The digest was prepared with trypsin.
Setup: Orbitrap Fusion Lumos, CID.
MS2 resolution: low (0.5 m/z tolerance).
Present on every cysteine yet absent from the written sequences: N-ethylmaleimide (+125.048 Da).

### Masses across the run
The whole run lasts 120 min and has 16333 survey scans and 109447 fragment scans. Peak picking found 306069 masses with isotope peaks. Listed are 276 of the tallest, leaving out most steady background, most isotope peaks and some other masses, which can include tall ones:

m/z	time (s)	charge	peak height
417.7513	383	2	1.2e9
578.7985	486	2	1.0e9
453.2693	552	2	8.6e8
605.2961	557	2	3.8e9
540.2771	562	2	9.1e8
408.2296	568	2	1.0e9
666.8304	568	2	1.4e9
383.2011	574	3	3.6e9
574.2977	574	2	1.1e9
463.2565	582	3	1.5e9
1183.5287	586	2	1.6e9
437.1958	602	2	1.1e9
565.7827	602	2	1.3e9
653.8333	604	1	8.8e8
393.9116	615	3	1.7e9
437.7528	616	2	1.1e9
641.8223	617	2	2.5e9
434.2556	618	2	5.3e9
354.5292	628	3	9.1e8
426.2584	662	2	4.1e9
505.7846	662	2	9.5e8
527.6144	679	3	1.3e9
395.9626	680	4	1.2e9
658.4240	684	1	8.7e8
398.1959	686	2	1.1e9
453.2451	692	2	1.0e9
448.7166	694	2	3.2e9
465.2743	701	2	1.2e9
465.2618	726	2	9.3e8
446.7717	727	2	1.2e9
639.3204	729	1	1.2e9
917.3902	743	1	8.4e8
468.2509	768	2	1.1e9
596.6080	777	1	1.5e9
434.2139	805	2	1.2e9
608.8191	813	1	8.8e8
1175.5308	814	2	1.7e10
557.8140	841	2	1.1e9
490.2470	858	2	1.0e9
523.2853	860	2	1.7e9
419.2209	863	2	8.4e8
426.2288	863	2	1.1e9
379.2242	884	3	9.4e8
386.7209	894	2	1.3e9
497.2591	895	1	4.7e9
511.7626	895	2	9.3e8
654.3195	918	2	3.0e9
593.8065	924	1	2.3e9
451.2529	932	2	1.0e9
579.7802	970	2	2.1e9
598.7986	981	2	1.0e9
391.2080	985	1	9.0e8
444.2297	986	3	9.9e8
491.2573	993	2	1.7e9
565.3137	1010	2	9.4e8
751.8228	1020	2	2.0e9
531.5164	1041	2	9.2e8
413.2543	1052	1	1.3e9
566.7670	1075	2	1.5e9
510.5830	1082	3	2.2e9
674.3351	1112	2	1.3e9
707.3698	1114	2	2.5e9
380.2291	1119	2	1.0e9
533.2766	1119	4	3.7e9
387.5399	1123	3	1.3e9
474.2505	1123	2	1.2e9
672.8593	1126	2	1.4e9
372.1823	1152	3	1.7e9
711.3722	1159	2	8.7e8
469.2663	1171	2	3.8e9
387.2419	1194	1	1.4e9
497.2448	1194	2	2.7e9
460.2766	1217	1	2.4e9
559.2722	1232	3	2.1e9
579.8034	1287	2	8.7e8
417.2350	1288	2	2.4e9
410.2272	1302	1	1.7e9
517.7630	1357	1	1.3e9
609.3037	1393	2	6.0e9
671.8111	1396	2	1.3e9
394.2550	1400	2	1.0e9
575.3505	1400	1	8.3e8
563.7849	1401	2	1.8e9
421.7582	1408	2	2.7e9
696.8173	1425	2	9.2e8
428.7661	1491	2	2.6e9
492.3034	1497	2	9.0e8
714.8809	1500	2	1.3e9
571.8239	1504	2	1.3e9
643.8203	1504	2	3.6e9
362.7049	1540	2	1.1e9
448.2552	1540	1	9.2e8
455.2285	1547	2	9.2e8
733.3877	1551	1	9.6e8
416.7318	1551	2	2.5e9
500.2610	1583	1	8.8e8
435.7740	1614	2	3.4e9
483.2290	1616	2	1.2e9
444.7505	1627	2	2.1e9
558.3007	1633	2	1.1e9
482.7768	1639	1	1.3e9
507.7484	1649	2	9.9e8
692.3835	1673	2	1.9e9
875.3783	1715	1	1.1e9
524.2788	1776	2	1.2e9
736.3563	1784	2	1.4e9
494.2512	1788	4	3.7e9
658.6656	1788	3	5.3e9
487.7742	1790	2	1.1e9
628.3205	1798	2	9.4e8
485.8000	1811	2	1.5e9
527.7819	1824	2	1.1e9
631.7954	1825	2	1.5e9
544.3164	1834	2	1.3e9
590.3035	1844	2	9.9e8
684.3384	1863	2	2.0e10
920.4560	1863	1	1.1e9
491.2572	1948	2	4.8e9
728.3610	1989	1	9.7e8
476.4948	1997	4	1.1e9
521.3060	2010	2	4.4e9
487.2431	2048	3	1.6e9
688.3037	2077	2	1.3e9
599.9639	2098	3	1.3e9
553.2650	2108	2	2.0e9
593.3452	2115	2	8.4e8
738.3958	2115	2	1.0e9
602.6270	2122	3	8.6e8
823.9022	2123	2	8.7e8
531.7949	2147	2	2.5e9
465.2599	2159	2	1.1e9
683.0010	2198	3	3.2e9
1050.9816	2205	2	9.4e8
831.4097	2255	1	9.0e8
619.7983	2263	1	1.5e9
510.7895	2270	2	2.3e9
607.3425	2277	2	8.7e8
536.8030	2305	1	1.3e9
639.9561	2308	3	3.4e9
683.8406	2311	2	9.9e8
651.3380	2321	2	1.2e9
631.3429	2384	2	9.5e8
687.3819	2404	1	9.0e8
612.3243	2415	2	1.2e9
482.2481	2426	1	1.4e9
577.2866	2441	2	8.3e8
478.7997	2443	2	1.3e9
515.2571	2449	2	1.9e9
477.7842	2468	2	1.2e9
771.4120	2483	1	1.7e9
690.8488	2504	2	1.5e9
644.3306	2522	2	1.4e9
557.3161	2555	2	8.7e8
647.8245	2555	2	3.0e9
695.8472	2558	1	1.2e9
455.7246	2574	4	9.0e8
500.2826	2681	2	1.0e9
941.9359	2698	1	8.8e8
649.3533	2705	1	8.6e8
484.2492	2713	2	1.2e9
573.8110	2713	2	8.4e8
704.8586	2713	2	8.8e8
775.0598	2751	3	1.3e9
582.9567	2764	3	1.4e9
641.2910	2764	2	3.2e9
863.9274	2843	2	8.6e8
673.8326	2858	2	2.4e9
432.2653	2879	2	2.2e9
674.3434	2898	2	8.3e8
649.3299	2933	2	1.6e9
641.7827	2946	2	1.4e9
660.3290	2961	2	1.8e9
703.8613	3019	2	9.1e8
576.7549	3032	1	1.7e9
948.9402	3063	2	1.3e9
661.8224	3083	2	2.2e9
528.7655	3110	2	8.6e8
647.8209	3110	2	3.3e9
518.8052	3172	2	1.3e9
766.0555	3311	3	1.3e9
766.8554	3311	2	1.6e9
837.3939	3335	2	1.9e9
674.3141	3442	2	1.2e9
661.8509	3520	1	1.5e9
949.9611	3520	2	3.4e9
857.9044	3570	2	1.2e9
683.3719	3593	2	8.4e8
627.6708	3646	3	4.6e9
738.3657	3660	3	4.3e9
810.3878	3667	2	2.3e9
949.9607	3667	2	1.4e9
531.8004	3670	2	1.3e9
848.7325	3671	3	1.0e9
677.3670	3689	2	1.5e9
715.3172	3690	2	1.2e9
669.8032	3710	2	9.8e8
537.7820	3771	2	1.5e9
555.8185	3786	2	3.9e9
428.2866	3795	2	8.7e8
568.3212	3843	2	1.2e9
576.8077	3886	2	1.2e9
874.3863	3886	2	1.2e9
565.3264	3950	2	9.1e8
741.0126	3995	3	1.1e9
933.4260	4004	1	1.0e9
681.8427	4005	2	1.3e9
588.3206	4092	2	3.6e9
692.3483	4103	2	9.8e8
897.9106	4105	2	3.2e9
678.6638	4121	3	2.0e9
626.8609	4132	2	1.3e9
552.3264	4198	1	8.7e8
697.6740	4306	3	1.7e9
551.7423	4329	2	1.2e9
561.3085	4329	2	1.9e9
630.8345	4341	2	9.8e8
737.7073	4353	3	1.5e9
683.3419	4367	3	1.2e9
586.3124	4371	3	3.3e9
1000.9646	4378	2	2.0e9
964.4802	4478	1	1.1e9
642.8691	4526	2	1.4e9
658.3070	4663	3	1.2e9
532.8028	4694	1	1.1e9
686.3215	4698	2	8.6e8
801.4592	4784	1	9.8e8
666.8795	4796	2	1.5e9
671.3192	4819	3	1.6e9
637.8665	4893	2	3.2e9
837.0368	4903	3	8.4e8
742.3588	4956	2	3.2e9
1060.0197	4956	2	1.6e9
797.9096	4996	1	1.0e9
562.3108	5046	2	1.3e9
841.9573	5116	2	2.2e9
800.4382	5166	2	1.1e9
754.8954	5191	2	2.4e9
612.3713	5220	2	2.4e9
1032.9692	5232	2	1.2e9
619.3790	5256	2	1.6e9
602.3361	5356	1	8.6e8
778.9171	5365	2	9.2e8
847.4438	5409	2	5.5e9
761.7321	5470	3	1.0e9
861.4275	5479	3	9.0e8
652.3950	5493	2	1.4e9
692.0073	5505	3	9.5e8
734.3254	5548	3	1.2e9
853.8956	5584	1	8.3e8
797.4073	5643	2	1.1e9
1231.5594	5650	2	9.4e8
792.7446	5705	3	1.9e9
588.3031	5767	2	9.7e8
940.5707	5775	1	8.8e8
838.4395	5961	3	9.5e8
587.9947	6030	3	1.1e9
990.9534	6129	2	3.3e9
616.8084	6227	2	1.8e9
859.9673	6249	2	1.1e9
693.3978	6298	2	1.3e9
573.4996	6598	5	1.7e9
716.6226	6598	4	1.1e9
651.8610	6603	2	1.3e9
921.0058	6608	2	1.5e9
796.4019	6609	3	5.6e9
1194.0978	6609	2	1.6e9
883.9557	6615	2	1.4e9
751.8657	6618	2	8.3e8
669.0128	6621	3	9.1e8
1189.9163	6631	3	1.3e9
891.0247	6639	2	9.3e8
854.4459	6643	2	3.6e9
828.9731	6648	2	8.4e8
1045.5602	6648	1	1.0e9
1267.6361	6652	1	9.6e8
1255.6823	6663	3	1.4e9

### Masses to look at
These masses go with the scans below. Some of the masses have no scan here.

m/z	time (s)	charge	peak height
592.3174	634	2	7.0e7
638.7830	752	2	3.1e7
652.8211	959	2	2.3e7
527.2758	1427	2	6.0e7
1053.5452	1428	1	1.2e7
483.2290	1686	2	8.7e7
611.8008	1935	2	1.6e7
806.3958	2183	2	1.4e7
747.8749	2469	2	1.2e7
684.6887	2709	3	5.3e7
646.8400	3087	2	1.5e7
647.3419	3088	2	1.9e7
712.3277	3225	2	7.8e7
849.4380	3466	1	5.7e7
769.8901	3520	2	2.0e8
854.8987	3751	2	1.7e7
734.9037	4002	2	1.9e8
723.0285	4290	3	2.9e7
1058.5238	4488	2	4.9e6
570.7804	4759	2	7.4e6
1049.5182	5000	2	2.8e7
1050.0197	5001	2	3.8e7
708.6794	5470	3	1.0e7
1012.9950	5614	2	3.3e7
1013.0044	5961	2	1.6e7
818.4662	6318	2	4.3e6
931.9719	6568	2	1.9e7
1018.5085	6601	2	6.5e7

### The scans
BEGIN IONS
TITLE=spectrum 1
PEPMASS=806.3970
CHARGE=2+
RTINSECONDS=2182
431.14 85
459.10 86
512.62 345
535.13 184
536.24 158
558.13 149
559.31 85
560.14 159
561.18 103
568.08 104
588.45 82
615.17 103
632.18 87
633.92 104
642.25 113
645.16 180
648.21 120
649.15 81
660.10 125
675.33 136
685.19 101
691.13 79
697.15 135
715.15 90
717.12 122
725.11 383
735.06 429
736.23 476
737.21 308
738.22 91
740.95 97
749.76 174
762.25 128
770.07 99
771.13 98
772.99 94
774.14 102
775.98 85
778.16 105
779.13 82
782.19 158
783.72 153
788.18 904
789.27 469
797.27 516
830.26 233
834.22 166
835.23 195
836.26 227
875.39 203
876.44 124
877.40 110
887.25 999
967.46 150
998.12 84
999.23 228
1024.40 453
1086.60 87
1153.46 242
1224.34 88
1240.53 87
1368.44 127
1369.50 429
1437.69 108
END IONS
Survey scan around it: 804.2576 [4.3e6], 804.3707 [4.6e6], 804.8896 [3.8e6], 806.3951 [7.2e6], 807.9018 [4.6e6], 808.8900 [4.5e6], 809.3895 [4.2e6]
Assignment: (pyro)-QAYIEHGGQSGLNVR (confidence 99%)
Annotation: y5 (558.13), y6 (645.16), y8 (830.26), y9 (887.25), y10 (1024.40), y10^2 (512.62), y11 (1153.46), y12^2 (633.92), y13^2 (715.15), b4 (459.10), b6 (725.11), b7 (782.19), b12 (1224.34), a4 (431.14), a5 (560.14), a6 (697.15), parent-18^2 (797.27)

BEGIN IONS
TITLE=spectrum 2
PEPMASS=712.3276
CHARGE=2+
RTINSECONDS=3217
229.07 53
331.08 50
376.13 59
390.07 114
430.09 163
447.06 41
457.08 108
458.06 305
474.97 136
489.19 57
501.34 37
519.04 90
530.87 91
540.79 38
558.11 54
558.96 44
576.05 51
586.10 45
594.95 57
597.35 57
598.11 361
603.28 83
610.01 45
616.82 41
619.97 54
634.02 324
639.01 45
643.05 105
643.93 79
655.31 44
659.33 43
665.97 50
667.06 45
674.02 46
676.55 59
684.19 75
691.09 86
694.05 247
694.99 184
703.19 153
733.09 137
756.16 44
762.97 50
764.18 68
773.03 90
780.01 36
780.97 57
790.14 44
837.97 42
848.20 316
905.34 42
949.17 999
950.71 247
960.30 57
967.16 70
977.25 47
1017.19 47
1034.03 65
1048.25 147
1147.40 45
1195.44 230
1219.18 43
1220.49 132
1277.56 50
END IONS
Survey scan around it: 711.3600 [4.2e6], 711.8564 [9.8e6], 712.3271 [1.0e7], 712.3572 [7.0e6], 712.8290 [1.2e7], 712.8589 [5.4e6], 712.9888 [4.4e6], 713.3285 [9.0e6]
Assignment: FGGNVTDVDEWGK (confidence 99%)
Annotation: y3 (390.07), y4 (519.04), y5 (634.02), y6 (733.09), y7 (848.20), y8 (949.17), y9 (1048.25), b5 (474.97), b6 (576.05), b7 (691.09), b8 (790.14), b11 (1220.49), b5-18 (457.08), b5-17 (458.06), b6-18 (558.11), b7-17 (674.02), b10-17 (1017.19), a5 (447.06), parent-18^2 (703.19)

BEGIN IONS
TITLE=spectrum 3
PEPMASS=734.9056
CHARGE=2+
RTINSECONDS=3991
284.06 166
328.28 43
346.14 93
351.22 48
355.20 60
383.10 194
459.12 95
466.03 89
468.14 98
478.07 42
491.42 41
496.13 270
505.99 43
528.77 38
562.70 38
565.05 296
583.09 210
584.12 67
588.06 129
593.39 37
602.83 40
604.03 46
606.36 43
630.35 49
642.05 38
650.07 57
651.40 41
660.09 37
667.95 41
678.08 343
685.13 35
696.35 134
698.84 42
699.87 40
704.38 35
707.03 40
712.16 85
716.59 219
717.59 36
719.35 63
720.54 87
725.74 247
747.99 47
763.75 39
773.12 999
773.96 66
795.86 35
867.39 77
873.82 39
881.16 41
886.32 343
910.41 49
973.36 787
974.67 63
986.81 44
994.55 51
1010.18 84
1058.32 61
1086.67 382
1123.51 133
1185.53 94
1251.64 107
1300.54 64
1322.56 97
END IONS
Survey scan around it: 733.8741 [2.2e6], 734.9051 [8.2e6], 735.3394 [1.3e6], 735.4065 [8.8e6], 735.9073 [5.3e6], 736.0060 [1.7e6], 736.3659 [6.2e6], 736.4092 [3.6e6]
Assignment: PADVLSIGQEIQAK (confidence 99%)
Annotation: y3 (346.14), y4 (459.12), y5 (588.06), y7 (773.12), y8 (886.32), y9 (973.36), y10 (1086.67), y11 (1185.53), y11^2 (593.39), y12 (1300.54), b3 (284.06), b4 (383.10), b5 (496.13), b6 (583.09), b7 (696.35), b9 (881.16), b10 (1010.18), b11 (1123.51), b12 (1251.64), b13 (1322.56), b5-18 (478.07), b6-18 (565.05), b7-18 (678.08), a4 (355.20), a5 (468.14), parent-18^2 (725.74), b6+i (584.12), y7+i (773.96)

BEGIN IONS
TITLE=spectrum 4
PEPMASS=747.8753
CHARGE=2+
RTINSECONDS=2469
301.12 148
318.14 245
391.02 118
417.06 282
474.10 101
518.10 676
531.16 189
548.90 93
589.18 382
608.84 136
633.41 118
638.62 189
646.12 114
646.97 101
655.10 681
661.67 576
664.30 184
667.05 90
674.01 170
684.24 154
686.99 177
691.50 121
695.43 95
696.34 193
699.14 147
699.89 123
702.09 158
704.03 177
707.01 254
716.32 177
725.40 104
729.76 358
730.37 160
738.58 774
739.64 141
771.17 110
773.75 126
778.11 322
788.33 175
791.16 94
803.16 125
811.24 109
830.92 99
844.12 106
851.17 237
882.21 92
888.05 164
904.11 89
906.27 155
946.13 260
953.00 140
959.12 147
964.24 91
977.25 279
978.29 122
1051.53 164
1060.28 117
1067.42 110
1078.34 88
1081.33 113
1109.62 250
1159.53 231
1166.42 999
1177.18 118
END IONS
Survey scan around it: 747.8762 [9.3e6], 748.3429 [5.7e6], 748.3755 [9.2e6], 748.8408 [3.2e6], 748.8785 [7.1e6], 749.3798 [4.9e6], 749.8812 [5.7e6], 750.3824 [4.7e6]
Assignment: ATGVGYDELATVNGK (confidence 99%)
Annotation: y3 (318.14), y4 (417.06), y5 (518.10), y6 (589.18), y7 (702.09), y11 (1166.42), y12^2 (633.41), y13^2 (661.67), b7 (664.30), b9 (906.27), b10 (977.25), b11 (1078.34), y7-18 (684.24), b6-18 (531.16), b7-18 (646.12), b11-18 (1060.28), a4 or y3-17 (301.12), parent-18^2 (738.58), b10+i (978.29)

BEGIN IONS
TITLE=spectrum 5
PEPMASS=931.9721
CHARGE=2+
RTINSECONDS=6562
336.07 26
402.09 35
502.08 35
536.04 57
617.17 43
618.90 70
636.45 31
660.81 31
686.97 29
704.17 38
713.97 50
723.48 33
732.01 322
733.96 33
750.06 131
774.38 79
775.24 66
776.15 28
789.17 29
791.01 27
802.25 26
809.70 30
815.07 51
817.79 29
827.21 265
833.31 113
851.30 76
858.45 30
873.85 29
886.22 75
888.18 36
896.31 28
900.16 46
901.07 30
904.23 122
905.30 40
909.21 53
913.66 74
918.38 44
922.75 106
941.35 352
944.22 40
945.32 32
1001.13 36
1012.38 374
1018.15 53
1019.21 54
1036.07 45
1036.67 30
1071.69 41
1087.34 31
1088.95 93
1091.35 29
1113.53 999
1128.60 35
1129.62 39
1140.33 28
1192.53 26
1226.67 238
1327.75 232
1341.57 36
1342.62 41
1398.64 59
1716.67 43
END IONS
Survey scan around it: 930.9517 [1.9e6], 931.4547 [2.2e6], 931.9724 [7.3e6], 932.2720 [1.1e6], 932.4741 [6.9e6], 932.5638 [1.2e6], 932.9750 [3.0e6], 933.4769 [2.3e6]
Assignment: YGDEATITANPIDELLK (confidence 99%)
Annotation: y4 (502.08), y5 (617.17), y7 (827.21), y8 (941.35), y9 (1012.38), y10 (1113.53), y11 (1226.67), y12 (1327.75), y13 (1398.64), b3 (336.07), b5 (536.04), b7 (750.06), b8 (851.30), b16 (1716.67), b7-18 (732.01), b8-18 (833.31), b9-18 (904.23), b10-17 (1019.21), parent-18^2 (922.75), b9-18+i (905.30)

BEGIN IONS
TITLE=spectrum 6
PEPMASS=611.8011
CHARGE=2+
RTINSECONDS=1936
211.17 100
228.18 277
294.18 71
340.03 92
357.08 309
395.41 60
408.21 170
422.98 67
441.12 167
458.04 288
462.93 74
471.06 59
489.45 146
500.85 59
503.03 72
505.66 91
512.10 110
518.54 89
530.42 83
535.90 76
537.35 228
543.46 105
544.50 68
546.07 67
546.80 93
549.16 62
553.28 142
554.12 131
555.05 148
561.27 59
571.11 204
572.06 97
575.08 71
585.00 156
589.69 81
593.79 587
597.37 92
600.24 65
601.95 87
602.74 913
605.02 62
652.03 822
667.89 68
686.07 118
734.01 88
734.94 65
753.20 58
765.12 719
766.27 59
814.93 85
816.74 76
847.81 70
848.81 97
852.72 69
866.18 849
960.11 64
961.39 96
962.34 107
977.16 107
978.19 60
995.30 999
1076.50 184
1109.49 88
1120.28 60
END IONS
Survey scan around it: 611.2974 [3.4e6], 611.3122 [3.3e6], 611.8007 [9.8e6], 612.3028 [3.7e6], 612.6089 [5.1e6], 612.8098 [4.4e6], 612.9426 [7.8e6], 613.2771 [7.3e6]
Assignment: LNETLDENFK (confidence 99%)
Annotation: y2 (294.18), y3 (408.21), y4 (537.35), y5 (652.03), y6 (765.12), y7 (866.18), y8 (995.30), y9 (1109.49), y9^2 (555.05), b2 (228.18), b3 (357.08), b4 (458.04), b5 (571.11), b6 (686.07), b9 (1076.50), b3-17 (340.03), b4-17 (441.12), b5-18 (553.28), parent-18^2 (602.74), b5+i (572.06), y6+i (766.27)

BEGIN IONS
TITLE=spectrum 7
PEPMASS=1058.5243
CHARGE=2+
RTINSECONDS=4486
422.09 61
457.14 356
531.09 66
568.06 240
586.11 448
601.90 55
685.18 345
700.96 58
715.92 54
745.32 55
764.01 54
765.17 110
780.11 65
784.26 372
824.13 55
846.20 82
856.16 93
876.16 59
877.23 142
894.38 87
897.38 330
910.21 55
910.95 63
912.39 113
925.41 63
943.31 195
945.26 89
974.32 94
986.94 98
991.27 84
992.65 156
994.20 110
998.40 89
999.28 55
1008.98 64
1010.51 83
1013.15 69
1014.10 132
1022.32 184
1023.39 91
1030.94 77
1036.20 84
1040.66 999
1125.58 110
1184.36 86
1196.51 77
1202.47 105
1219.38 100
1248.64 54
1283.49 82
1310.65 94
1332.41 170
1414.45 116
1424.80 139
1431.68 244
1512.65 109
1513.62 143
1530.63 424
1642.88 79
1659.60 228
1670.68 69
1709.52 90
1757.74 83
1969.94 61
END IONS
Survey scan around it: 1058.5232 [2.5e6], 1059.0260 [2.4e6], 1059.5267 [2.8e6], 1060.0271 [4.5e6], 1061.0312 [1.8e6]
Assignment: VM(ox)QSCNNADILVVEPNVK isolated at M+2 (confidence 95%)
Annotation: y4 (457.14), y5 (586.11), y6 (685.18), y7 (784.26), y8 (897.38), y9 (1010.51), y10 (1125.58), y11 (1196.51), y12 (1310.65), y13 (1424.80), y5-18 (568.06), y16-18^2 (925.41)

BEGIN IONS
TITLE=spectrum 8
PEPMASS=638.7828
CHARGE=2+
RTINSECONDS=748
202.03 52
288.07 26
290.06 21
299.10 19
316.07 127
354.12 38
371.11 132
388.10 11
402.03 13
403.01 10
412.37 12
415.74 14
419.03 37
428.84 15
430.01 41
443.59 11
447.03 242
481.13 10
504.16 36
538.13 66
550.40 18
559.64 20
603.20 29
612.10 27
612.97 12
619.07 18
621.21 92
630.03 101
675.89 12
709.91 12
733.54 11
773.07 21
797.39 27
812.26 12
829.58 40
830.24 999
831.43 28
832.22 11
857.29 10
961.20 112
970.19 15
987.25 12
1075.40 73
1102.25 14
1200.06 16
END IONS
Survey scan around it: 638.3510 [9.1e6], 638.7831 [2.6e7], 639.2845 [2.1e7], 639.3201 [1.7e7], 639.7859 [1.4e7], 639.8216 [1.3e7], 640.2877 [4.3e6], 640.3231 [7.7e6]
Assignment: SNNMPNDTIDR (confidence 99%)
Annotation: y2 (290.06), y4 (504.16), y7 (830.24), y8 (961.20), y9 (1075.40), y9^2 (538.13), b2 (202.03), b3 (316.07), b4 (447.03), b7 (773.07), b4-17 (430.01), a3 (288.07), a4 (419.03), y7+i (831.43)

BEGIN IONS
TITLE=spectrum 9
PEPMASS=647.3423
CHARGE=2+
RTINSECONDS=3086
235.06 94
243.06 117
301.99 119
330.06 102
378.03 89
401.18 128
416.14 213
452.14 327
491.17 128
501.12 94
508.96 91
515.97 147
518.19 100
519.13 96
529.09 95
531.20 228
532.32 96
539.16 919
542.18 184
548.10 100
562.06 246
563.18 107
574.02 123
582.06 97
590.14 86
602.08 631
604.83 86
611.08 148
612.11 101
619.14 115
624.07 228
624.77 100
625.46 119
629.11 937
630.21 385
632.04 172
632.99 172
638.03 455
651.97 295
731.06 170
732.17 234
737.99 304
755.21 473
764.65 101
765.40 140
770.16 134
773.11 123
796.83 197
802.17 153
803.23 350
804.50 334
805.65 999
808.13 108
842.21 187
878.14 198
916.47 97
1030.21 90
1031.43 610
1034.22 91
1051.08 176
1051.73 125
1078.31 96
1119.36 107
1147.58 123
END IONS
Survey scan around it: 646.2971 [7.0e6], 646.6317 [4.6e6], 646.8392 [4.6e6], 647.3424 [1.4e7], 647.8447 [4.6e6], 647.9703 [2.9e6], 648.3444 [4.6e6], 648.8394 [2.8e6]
Assignment: YVDLAVN(deam)EEIK (confidence 40%) / YVDLAVNEEIK isolated at M+1 (confidence 15%)
Either deamidation, or the instrument picked a heavier isotope.
Annotation, assuming the first: y4 (518.19), y6 (732.17), y7 (803.23), y9 (1031.43), b3 (378.03), b4 (491.17), b5 (562.06), b9 (1034.22), y4-17 (501.12), a2 (235.06), a10 (1119.36), parent-18^2 (638.03), b5+i (563.18)

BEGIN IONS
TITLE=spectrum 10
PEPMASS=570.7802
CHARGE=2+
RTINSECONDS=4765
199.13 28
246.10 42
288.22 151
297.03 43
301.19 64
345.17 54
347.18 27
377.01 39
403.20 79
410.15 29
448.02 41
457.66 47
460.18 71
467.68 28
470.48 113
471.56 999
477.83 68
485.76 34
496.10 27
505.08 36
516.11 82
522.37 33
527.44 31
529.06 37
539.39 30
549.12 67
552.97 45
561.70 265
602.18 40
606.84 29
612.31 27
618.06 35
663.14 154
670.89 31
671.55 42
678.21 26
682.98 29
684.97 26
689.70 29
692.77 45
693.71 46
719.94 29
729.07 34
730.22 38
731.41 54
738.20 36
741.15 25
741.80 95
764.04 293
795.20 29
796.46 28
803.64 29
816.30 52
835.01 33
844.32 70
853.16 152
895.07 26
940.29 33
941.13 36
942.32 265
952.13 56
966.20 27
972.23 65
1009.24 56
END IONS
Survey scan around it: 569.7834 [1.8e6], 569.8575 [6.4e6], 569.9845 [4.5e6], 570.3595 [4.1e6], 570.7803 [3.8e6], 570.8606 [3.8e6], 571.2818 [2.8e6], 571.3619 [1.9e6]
Assignment: MGGMTFIDLR (confidence 99%)
Annotation: y2 (288.22), y3 (403.20), y4 (516.11), y5 (663.14), y6 (764.04), y9 (1009.24), b4 (377.01), b5 (477.83), b7 (738.20), b8 (853.16), b9 (966.20), parent-18^2 (561.70)

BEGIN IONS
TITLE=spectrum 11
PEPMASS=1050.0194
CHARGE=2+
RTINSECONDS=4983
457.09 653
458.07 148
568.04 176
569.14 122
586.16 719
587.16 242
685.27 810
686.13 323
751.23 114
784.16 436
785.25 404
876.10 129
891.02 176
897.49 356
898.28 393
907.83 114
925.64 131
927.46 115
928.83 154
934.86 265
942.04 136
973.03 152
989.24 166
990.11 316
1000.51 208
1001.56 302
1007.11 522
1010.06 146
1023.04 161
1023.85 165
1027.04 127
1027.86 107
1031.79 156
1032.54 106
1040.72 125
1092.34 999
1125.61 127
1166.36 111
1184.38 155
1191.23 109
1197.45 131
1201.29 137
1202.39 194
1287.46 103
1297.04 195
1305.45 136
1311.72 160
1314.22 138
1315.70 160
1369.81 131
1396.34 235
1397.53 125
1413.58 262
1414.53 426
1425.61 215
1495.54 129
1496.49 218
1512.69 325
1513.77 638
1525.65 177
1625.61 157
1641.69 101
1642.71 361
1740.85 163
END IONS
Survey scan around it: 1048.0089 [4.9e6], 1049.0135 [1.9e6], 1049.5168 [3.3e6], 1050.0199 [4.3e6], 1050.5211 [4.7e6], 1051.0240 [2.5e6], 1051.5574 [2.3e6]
Assignment: VMQSCNN(deam)ADILVVEPNVK (confidence 85%) / VMQSCN(deam)NADILVVEPNVK (confidence 5%)
Annotation, assuming the first: y4 (457.09), y5 (586.16), y6 (685.27), y7 (784.16), y8 (897.49), y10 (1125.61), y12 (1311.72), y13 (1425.61), y15 (1740.85), y16^2 (934.86), y17^2 (1000.51), b10 (1202.39), b12 (1414.53), b13 (1513.77), b14 (1642.71), b10-18 (1184.38), b13-18 (1495.54), b13-17 (1496.49), b14-17 (1625.61), parent-18^2 (1040.72), y4+i (458.07), y5+i (587.16), y6+i (686.13)

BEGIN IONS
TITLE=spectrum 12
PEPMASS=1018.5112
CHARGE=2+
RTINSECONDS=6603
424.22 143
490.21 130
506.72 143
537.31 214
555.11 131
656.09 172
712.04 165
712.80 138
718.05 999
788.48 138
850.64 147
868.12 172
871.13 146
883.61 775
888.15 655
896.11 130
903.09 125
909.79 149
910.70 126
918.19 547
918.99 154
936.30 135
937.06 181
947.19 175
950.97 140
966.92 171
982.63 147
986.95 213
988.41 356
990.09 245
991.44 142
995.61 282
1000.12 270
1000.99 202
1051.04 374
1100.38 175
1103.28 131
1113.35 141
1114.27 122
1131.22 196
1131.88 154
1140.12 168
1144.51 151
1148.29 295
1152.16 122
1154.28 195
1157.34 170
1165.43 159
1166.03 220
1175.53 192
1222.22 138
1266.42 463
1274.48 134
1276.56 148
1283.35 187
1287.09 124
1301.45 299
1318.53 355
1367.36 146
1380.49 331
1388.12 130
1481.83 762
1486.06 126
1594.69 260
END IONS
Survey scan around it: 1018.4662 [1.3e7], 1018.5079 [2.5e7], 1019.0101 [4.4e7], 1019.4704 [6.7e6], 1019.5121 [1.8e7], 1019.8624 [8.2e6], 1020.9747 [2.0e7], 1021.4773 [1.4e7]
Assignment: SIIGAITNTNYGICLDSR (confidence 99%)
Annotation: y4 (490.21), y5 (718.05), y7 (888.15), y8 (1051.04), y9 (1165.43), y10 (1266.42), y11 (1380.49), y12 (1481.83), y13 (1594.69), y16^2 (918.19), b6 (555.11), b7 (656.09), b13 (1318.53), b5-18 (424.22), b6-18 (537.31), b13-17 (1301.45), b11 or y9-17 (1148.29)

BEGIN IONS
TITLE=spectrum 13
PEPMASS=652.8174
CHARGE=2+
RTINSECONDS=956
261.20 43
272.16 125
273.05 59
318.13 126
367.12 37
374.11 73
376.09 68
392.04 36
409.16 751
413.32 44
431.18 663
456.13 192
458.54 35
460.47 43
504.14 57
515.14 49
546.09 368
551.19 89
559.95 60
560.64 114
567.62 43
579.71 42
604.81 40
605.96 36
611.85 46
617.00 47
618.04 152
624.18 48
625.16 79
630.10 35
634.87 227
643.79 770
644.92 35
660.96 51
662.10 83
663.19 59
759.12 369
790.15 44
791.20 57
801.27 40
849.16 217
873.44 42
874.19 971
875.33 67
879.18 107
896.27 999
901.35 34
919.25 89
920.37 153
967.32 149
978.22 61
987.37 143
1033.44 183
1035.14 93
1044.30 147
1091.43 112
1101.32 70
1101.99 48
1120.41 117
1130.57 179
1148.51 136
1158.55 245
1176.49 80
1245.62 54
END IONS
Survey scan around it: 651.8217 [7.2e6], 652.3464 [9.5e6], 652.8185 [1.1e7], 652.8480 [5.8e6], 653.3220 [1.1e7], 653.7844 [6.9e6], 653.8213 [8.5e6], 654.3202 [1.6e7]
Assignment: GRIEGMDDLGGGK (confidence 99%)
Annotation: y3 (261.20), y4 (318.13), y5 (431.18), y6 (546.09), y9 (849.16), y10 (978.22), y11 (1091.43), y12^2 (624.18), b4 (456.13), b7 (759.12), b8 (874.19), b9 (987.37), b10 (1044.30), b11 (1101.32), b11^2 (551.19), b12 (1158.55), parent-18^2 (643.79), b8+i (875.33)

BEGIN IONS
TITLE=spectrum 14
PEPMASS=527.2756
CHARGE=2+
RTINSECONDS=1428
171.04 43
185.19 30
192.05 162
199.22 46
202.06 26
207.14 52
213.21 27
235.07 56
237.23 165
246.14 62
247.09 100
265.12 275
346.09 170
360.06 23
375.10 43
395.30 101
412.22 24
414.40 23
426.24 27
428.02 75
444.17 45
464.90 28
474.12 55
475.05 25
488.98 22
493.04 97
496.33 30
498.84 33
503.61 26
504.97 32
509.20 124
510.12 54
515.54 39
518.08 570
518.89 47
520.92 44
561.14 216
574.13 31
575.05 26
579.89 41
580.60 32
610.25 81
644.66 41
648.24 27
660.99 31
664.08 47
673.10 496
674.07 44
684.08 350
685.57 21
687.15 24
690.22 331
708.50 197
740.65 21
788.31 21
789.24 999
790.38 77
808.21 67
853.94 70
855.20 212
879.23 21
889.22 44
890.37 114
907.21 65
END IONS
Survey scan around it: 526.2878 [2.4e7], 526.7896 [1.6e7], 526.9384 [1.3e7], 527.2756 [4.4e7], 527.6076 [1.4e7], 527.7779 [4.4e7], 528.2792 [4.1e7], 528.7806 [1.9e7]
Assignment: YTVESVEVK (confidence 99%)
Annotation: y2 (246.14), y3 (375.10), y4 (474.12), y5 (561.14), y6 (690.22), y7 (789.24), y7^2 (395.30), y8 (890.37), b2 (265.12), b4 (493.04), b7 (808.21), b8 (907.21), b2-18 (247.09), b8-18 (889.22), b3-18 or y6^2 (346.09), parent-18^2 (518.08), y7+i (790.38)

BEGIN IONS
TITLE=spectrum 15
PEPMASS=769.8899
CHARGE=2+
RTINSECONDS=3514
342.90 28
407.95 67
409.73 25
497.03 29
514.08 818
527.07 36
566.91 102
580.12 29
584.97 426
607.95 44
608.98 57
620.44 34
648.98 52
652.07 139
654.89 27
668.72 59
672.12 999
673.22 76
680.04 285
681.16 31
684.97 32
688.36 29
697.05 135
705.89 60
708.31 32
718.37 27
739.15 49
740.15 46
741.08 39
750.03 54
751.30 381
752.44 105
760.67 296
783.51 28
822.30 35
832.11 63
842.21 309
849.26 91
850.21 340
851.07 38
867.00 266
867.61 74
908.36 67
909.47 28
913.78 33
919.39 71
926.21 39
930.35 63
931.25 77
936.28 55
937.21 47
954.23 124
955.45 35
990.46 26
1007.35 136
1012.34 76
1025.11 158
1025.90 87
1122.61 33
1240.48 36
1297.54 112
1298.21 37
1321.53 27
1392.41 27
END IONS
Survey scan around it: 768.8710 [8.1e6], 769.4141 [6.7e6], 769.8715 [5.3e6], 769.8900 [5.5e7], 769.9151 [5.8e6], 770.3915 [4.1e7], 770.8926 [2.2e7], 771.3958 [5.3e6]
Assignment: QLGCGLAVSAPGNAR (confidence 99%)
Annotation: y5 (514.08), y6 (584.97), y7 (672.12), y9 (842.21), y11 (1012.34), y12 (1240.48), y13 (1297.54), y14^2 (705.89), b4 (527.07), b6 (697.05), b8 (867.00), b9 (954.23), b10 (1025.11), y3-17 (342.90), y5-17 (497.03), y14-18 (1392.41), b5-17 (566.91), b6-17 (680.04), b7-18 (750.03), b8-18 (849.26), b8-17 (850.21), b9-18 (936.28), b10-18 (1007.35), a9 (926.21), parent-18^2 (760.67), y7+i (673.22), b6-17+i (681.16), b8-17+i (851.07)

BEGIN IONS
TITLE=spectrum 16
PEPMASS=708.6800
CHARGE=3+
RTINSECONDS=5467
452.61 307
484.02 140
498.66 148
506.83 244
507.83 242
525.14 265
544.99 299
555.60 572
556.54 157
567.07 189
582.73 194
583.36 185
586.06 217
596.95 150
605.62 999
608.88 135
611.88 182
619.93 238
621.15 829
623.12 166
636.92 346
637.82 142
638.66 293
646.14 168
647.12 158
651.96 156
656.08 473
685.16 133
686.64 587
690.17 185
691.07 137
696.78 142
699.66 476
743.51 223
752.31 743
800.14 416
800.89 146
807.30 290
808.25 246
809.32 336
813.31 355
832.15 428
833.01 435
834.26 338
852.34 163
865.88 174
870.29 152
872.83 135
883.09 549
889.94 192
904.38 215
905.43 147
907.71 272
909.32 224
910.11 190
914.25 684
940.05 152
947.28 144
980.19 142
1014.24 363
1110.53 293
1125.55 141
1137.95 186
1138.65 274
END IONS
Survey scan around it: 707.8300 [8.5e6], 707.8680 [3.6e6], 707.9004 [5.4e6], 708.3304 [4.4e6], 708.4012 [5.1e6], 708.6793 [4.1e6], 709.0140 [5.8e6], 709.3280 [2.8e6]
Assignment: N(deam)GYQHVITPVMMNLNTYK (confidence 80%)
Annotation: y4 (525.14), y6 (752.31), y7 (883.09), y8 (1014.24), y10^2 (605.62), y11^2 (656.08), b7 (813.31), b8 (914.25), b10 (1110.53), b10^2 (555.60), b11^2 (621.15), b12^2 (686.64), b14^2 (800.14)

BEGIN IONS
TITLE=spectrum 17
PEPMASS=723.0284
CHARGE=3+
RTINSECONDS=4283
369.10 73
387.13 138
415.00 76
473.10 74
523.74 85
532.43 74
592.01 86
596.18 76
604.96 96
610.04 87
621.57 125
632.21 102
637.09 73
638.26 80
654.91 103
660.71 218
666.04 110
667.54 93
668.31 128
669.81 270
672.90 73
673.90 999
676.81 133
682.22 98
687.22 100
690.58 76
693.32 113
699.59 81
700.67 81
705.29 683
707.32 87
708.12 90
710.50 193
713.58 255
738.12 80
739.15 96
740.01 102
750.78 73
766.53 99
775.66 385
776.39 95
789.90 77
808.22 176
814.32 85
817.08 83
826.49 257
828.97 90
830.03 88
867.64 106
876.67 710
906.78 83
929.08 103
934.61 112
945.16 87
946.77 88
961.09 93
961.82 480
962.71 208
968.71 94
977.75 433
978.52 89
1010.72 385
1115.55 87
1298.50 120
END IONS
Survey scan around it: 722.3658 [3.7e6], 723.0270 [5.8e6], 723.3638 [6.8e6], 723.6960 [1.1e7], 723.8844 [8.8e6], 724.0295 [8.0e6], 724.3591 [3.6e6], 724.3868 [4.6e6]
Assignment: FPGLTTPDETYHGIVYTQK (confidence 99%)
Annotation: y5 (638.26), y11^2 (669.81), y13^2 (775.66), y14^2 (826.49), y15^2 (876.67), y17^2 (961.82), y18^2 (1010.72), y10-18^2 (596.18)

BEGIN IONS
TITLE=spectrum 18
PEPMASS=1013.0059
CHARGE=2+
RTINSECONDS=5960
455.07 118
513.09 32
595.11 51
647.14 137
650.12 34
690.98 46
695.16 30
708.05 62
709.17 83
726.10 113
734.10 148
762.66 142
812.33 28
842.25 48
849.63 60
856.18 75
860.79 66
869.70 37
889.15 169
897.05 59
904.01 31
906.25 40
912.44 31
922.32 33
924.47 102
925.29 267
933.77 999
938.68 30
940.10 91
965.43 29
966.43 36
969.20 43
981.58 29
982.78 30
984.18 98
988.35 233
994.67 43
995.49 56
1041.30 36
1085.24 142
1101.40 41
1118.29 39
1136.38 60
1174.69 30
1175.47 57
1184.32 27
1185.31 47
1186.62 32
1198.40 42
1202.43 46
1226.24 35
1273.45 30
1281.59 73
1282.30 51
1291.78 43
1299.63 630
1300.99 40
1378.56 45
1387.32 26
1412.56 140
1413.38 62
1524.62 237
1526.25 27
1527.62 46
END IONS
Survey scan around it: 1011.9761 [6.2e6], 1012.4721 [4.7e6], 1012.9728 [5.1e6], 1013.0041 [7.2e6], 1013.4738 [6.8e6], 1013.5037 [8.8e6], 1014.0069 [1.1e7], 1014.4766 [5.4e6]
Assignment: SAPAGNDLPTIVYNVNHDK (confidence 99%)
Annotation: y4 (513.09), y7 (889.15), y8 (988.35), y9 (1101.40), y10 (1202.43), y11 (1299.63), y12 (1412.56), y13 (1527.62), y17^2 (933.77), b10 (924.47), b12 (1136.38), b18^2 (940.10), y10-17 (1185.31), b10-18 (906.25), b12-18 (1118.29), b8-17 or y6-17 (709.17), y6 or b8 (726.10)

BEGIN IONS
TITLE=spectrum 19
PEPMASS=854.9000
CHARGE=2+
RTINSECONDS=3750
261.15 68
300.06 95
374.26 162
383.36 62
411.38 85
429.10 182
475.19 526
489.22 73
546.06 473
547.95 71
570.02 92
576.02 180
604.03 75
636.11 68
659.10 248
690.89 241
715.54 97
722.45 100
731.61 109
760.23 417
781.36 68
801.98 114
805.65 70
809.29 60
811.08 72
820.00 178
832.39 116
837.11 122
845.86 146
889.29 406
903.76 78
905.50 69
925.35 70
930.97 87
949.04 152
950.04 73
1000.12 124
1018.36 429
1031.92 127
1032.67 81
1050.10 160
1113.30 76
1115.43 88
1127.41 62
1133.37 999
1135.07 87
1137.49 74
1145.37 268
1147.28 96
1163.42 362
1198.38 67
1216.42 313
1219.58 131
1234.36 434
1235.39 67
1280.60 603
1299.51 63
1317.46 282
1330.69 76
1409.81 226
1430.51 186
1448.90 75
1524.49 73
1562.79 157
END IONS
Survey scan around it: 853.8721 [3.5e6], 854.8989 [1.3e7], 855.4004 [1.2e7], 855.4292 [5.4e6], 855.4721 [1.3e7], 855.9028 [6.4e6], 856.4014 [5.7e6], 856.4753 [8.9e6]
Assignment: SPDEFDEETLATINK (confidence 99%)
Annotation: y2 (261.15), y3 (374.26), y4 (475.19), y5 (546.06), y6 (659.10), y7 (760.23), y8 (889.29), y9 (1018.36), y10 (1133.37), y11 (1280.60), y13 (1524.49), y14^2 (811.08), b3 (300.06), b4 (429.10), b5 (576.02), b6 (690.89), b7 (820.00), b8 (949.04), b9 (1050.10), b10 (1163.42), b11 (1234.36), y10-18 (1115.43), b7-18 (801.98), b10-18 (1145.37), b11-18 (1216.42), b12-18 (1317.46), b13-18 (1430.51), a5 (547.95), parent-18^2 (845.86), b8+i (950.04), b11+i (1235.39)

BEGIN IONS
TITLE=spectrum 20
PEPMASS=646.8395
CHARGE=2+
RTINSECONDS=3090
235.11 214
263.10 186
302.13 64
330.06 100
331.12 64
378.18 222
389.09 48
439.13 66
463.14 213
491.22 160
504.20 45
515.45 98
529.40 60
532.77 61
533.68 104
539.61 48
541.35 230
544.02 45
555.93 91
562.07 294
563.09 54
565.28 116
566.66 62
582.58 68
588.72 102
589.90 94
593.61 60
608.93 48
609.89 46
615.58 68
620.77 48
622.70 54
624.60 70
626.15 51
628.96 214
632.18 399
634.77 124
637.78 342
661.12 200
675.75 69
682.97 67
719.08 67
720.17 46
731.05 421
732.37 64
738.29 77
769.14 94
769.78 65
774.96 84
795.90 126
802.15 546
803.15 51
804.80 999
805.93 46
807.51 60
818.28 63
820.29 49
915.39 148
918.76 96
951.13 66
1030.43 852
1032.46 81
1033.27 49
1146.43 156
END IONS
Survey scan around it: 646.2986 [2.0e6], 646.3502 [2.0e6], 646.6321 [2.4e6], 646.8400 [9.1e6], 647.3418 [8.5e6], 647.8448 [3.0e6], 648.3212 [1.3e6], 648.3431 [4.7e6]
Assignment: YVDLAVNEEIK (confidence 99%)
Annotation: y3 (389.09), y5 (632.18), y6 (731.05), y7 (802.15), y8 (915.39), y9 (1030.43), y10^2 (565.28), b2 (263.10), b3 (378.18), b4 (491.22), b5 (562.07), b6 (661.12), b10 (1146.43), b5-18 (544.02), a2 (235.11), a4 (463.14), parent-18^2 (637.78), b5+i (563.09), y7+i (803.15)

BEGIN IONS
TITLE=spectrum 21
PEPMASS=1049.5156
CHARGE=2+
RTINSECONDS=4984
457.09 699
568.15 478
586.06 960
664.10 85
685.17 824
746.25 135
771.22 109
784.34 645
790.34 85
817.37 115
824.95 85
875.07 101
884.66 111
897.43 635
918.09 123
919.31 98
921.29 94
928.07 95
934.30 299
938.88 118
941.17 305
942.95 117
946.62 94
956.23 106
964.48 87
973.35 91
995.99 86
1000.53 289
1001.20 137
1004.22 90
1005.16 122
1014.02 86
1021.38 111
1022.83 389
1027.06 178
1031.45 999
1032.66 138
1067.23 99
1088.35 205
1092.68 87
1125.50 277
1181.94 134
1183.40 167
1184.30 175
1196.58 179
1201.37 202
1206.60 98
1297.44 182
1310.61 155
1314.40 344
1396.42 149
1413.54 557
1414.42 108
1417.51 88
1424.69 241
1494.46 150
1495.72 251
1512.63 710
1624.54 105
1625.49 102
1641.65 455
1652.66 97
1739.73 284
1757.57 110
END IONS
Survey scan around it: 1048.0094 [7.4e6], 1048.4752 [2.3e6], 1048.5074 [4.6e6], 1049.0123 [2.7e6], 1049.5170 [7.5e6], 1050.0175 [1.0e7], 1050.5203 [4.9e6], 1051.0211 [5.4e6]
Compared with scan 11, the neutral mass is about 1.01 Da lighter. Recurring here: that scan's y4, y5, y6, y7, y8 and y10.
Assignment: VMQSCNNADILVVEPNVK (confidence 99%)
Annotation: y4 (457.09), y5 (586.06), y6 (685.17), y7 (784.34), y8 (897.43), y10 (1125.50), y11 (1196.58), y12 (1310.61), y13 (1424.69), y14 (1652.66), y15 (1739.73), y16^2 (934.30), b8 (973.35), b9 (1088.35), b10 (1201.37), b11 (1314.40), b12 (1413.54), b13 (1512.63), b14 (1641.65), y5-18 (568.15), b6-17 (771.22), b8-17 (956.23), b10-18 (1183.40), b10-17 (1184.30), b11-17 (1297.44), b12-17 (1396.42), b14-17 (1624.54), b12+i (1414.42), b14-17+i (1625.49)

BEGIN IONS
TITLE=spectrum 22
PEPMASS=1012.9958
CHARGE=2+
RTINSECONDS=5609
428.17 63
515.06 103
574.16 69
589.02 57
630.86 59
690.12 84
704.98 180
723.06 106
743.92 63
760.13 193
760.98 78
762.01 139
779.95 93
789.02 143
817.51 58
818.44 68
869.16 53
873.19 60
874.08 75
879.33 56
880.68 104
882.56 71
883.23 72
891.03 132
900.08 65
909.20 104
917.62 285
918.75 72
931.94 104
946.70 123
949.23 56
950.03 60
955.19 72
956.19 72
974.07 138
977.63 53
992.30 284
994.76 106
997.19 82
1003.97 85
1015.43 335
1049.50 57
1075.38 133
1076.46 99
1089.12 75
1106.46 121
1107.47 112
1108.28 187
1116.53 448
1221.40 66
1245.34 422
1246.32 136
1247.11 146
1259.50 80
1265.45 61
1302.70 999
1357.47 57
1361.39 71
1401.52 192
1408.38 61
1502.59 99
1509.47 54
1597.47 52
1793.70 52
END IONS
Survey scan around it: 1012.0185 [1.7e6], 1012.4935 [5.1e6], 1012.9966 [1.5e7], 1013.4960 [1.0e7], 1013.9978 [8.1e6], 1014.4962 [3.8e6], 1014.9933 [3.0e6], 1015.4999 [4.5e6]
Assignment: YDLMTVGETPEVTTELAR (confidence 99%)
Annotation: y5 (589.02), y6 (690.12), y7 (789.02), y9 (1015.43), y10 (1116.53), y11 (1245.34), y12 (1302.70), y13 (1401.52), y14 (1502.59), y15^2 (817.51), y16^2 (874.08), b6 (723.06), b7 (779.95), b8 (909.20), b6-18 (704.98), b7-18 (762.01), b8-18 (891.03), b9-18 (992.30), b10-18 (1089.12), a14 (1509.47), parent-18^2 (1003.97), y11+i (1246.32)

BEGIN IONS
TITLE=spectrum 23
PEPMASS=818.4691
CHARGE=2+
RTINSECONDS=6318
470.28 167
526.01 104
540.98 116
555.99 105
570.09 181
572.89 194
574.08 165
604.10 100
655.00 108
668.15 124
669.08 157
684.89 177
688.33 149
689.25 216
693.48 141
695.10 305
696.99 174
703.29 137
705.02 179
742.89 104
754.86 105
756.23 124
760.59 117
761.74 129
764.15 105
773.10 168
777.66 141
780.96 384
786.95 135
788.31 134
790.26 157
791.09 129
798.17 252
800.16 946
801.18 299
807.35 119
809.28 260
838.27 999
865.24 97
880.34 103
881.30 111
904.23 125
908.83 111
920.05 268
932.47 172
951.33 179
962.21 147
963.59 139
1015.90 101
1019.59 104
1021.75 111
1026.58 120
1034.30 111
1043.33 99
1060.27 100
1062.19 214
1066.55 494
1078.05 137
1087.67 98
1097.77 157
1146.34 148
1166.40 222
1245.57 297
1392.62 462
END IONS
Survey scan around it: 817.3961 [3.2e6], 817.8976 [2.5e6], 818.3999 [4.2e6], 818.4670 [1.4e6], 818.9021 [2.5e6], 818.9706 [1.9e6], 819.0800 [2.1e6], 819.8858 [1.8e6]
Assignment: IENNVDLPSLAPLIK (confidence 65%)
Annotation: y4 (470.28), y5 (540.98), y8 (838.27), y9 (951.33), y10 (1066.55), y14^2 (761.74), b5 (570.09), b7 (798.17), b11 (1166.40), b6-17 (668.15), parent-18^2 (809.28)

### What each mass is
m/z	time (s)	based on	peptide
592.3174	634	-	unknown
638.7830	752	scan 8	SNNMPNDTIDR
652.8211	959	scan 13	GRIEGMDDLGGGK
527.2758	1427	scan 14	YTVESVEVK
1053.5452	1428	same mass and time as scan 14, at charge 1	YTVESVEVK
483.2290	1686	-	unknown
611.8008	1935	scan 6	LNETLDENFK
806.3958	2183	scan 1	(pyro)-QAYIEHGGQSGLNVR
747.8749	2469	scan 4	ATGVGYDELATVNGK
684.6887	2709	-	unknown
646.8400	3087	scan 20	YVDLAVNEEIK
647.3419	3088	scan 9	YVDLAVN(deam)EEIK (only a guess)
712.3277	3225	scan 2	FGGNVTDVDEWGK
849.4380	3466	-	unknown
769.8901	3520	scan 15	QLGCGLAVSAPGNAR
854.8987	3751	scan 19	SPDEFDEETLATINK
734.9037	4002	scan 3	PADVLSIGQEIQAK
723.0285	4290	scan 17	FPGLTTPDETYHGIVYTQK
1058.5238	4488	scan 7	VM(ox)QSCNNADILVVEPNVK isolated at M+2
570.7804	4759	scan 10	MGGMTFIDLR
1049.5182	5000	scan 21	VMQSCNNADILVVEPNVK
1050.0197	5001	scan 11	VMQSCNN(deam)ADILVVEPNVK
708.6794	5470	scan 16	N(deam)GYQHVITPVMMNLNTYK (uncertain)
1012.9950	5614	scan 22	YDLMTVGETPEVTTELAR
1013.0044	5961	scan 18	SAPAGNDLPTIVYNVNHDK
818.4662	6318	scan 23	IENNVDLPSLAPLIK (uncertain)
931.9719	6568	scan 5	YGDEATITANPIDELLK
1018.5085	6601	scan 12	SIIGAITNTNYGICLDSR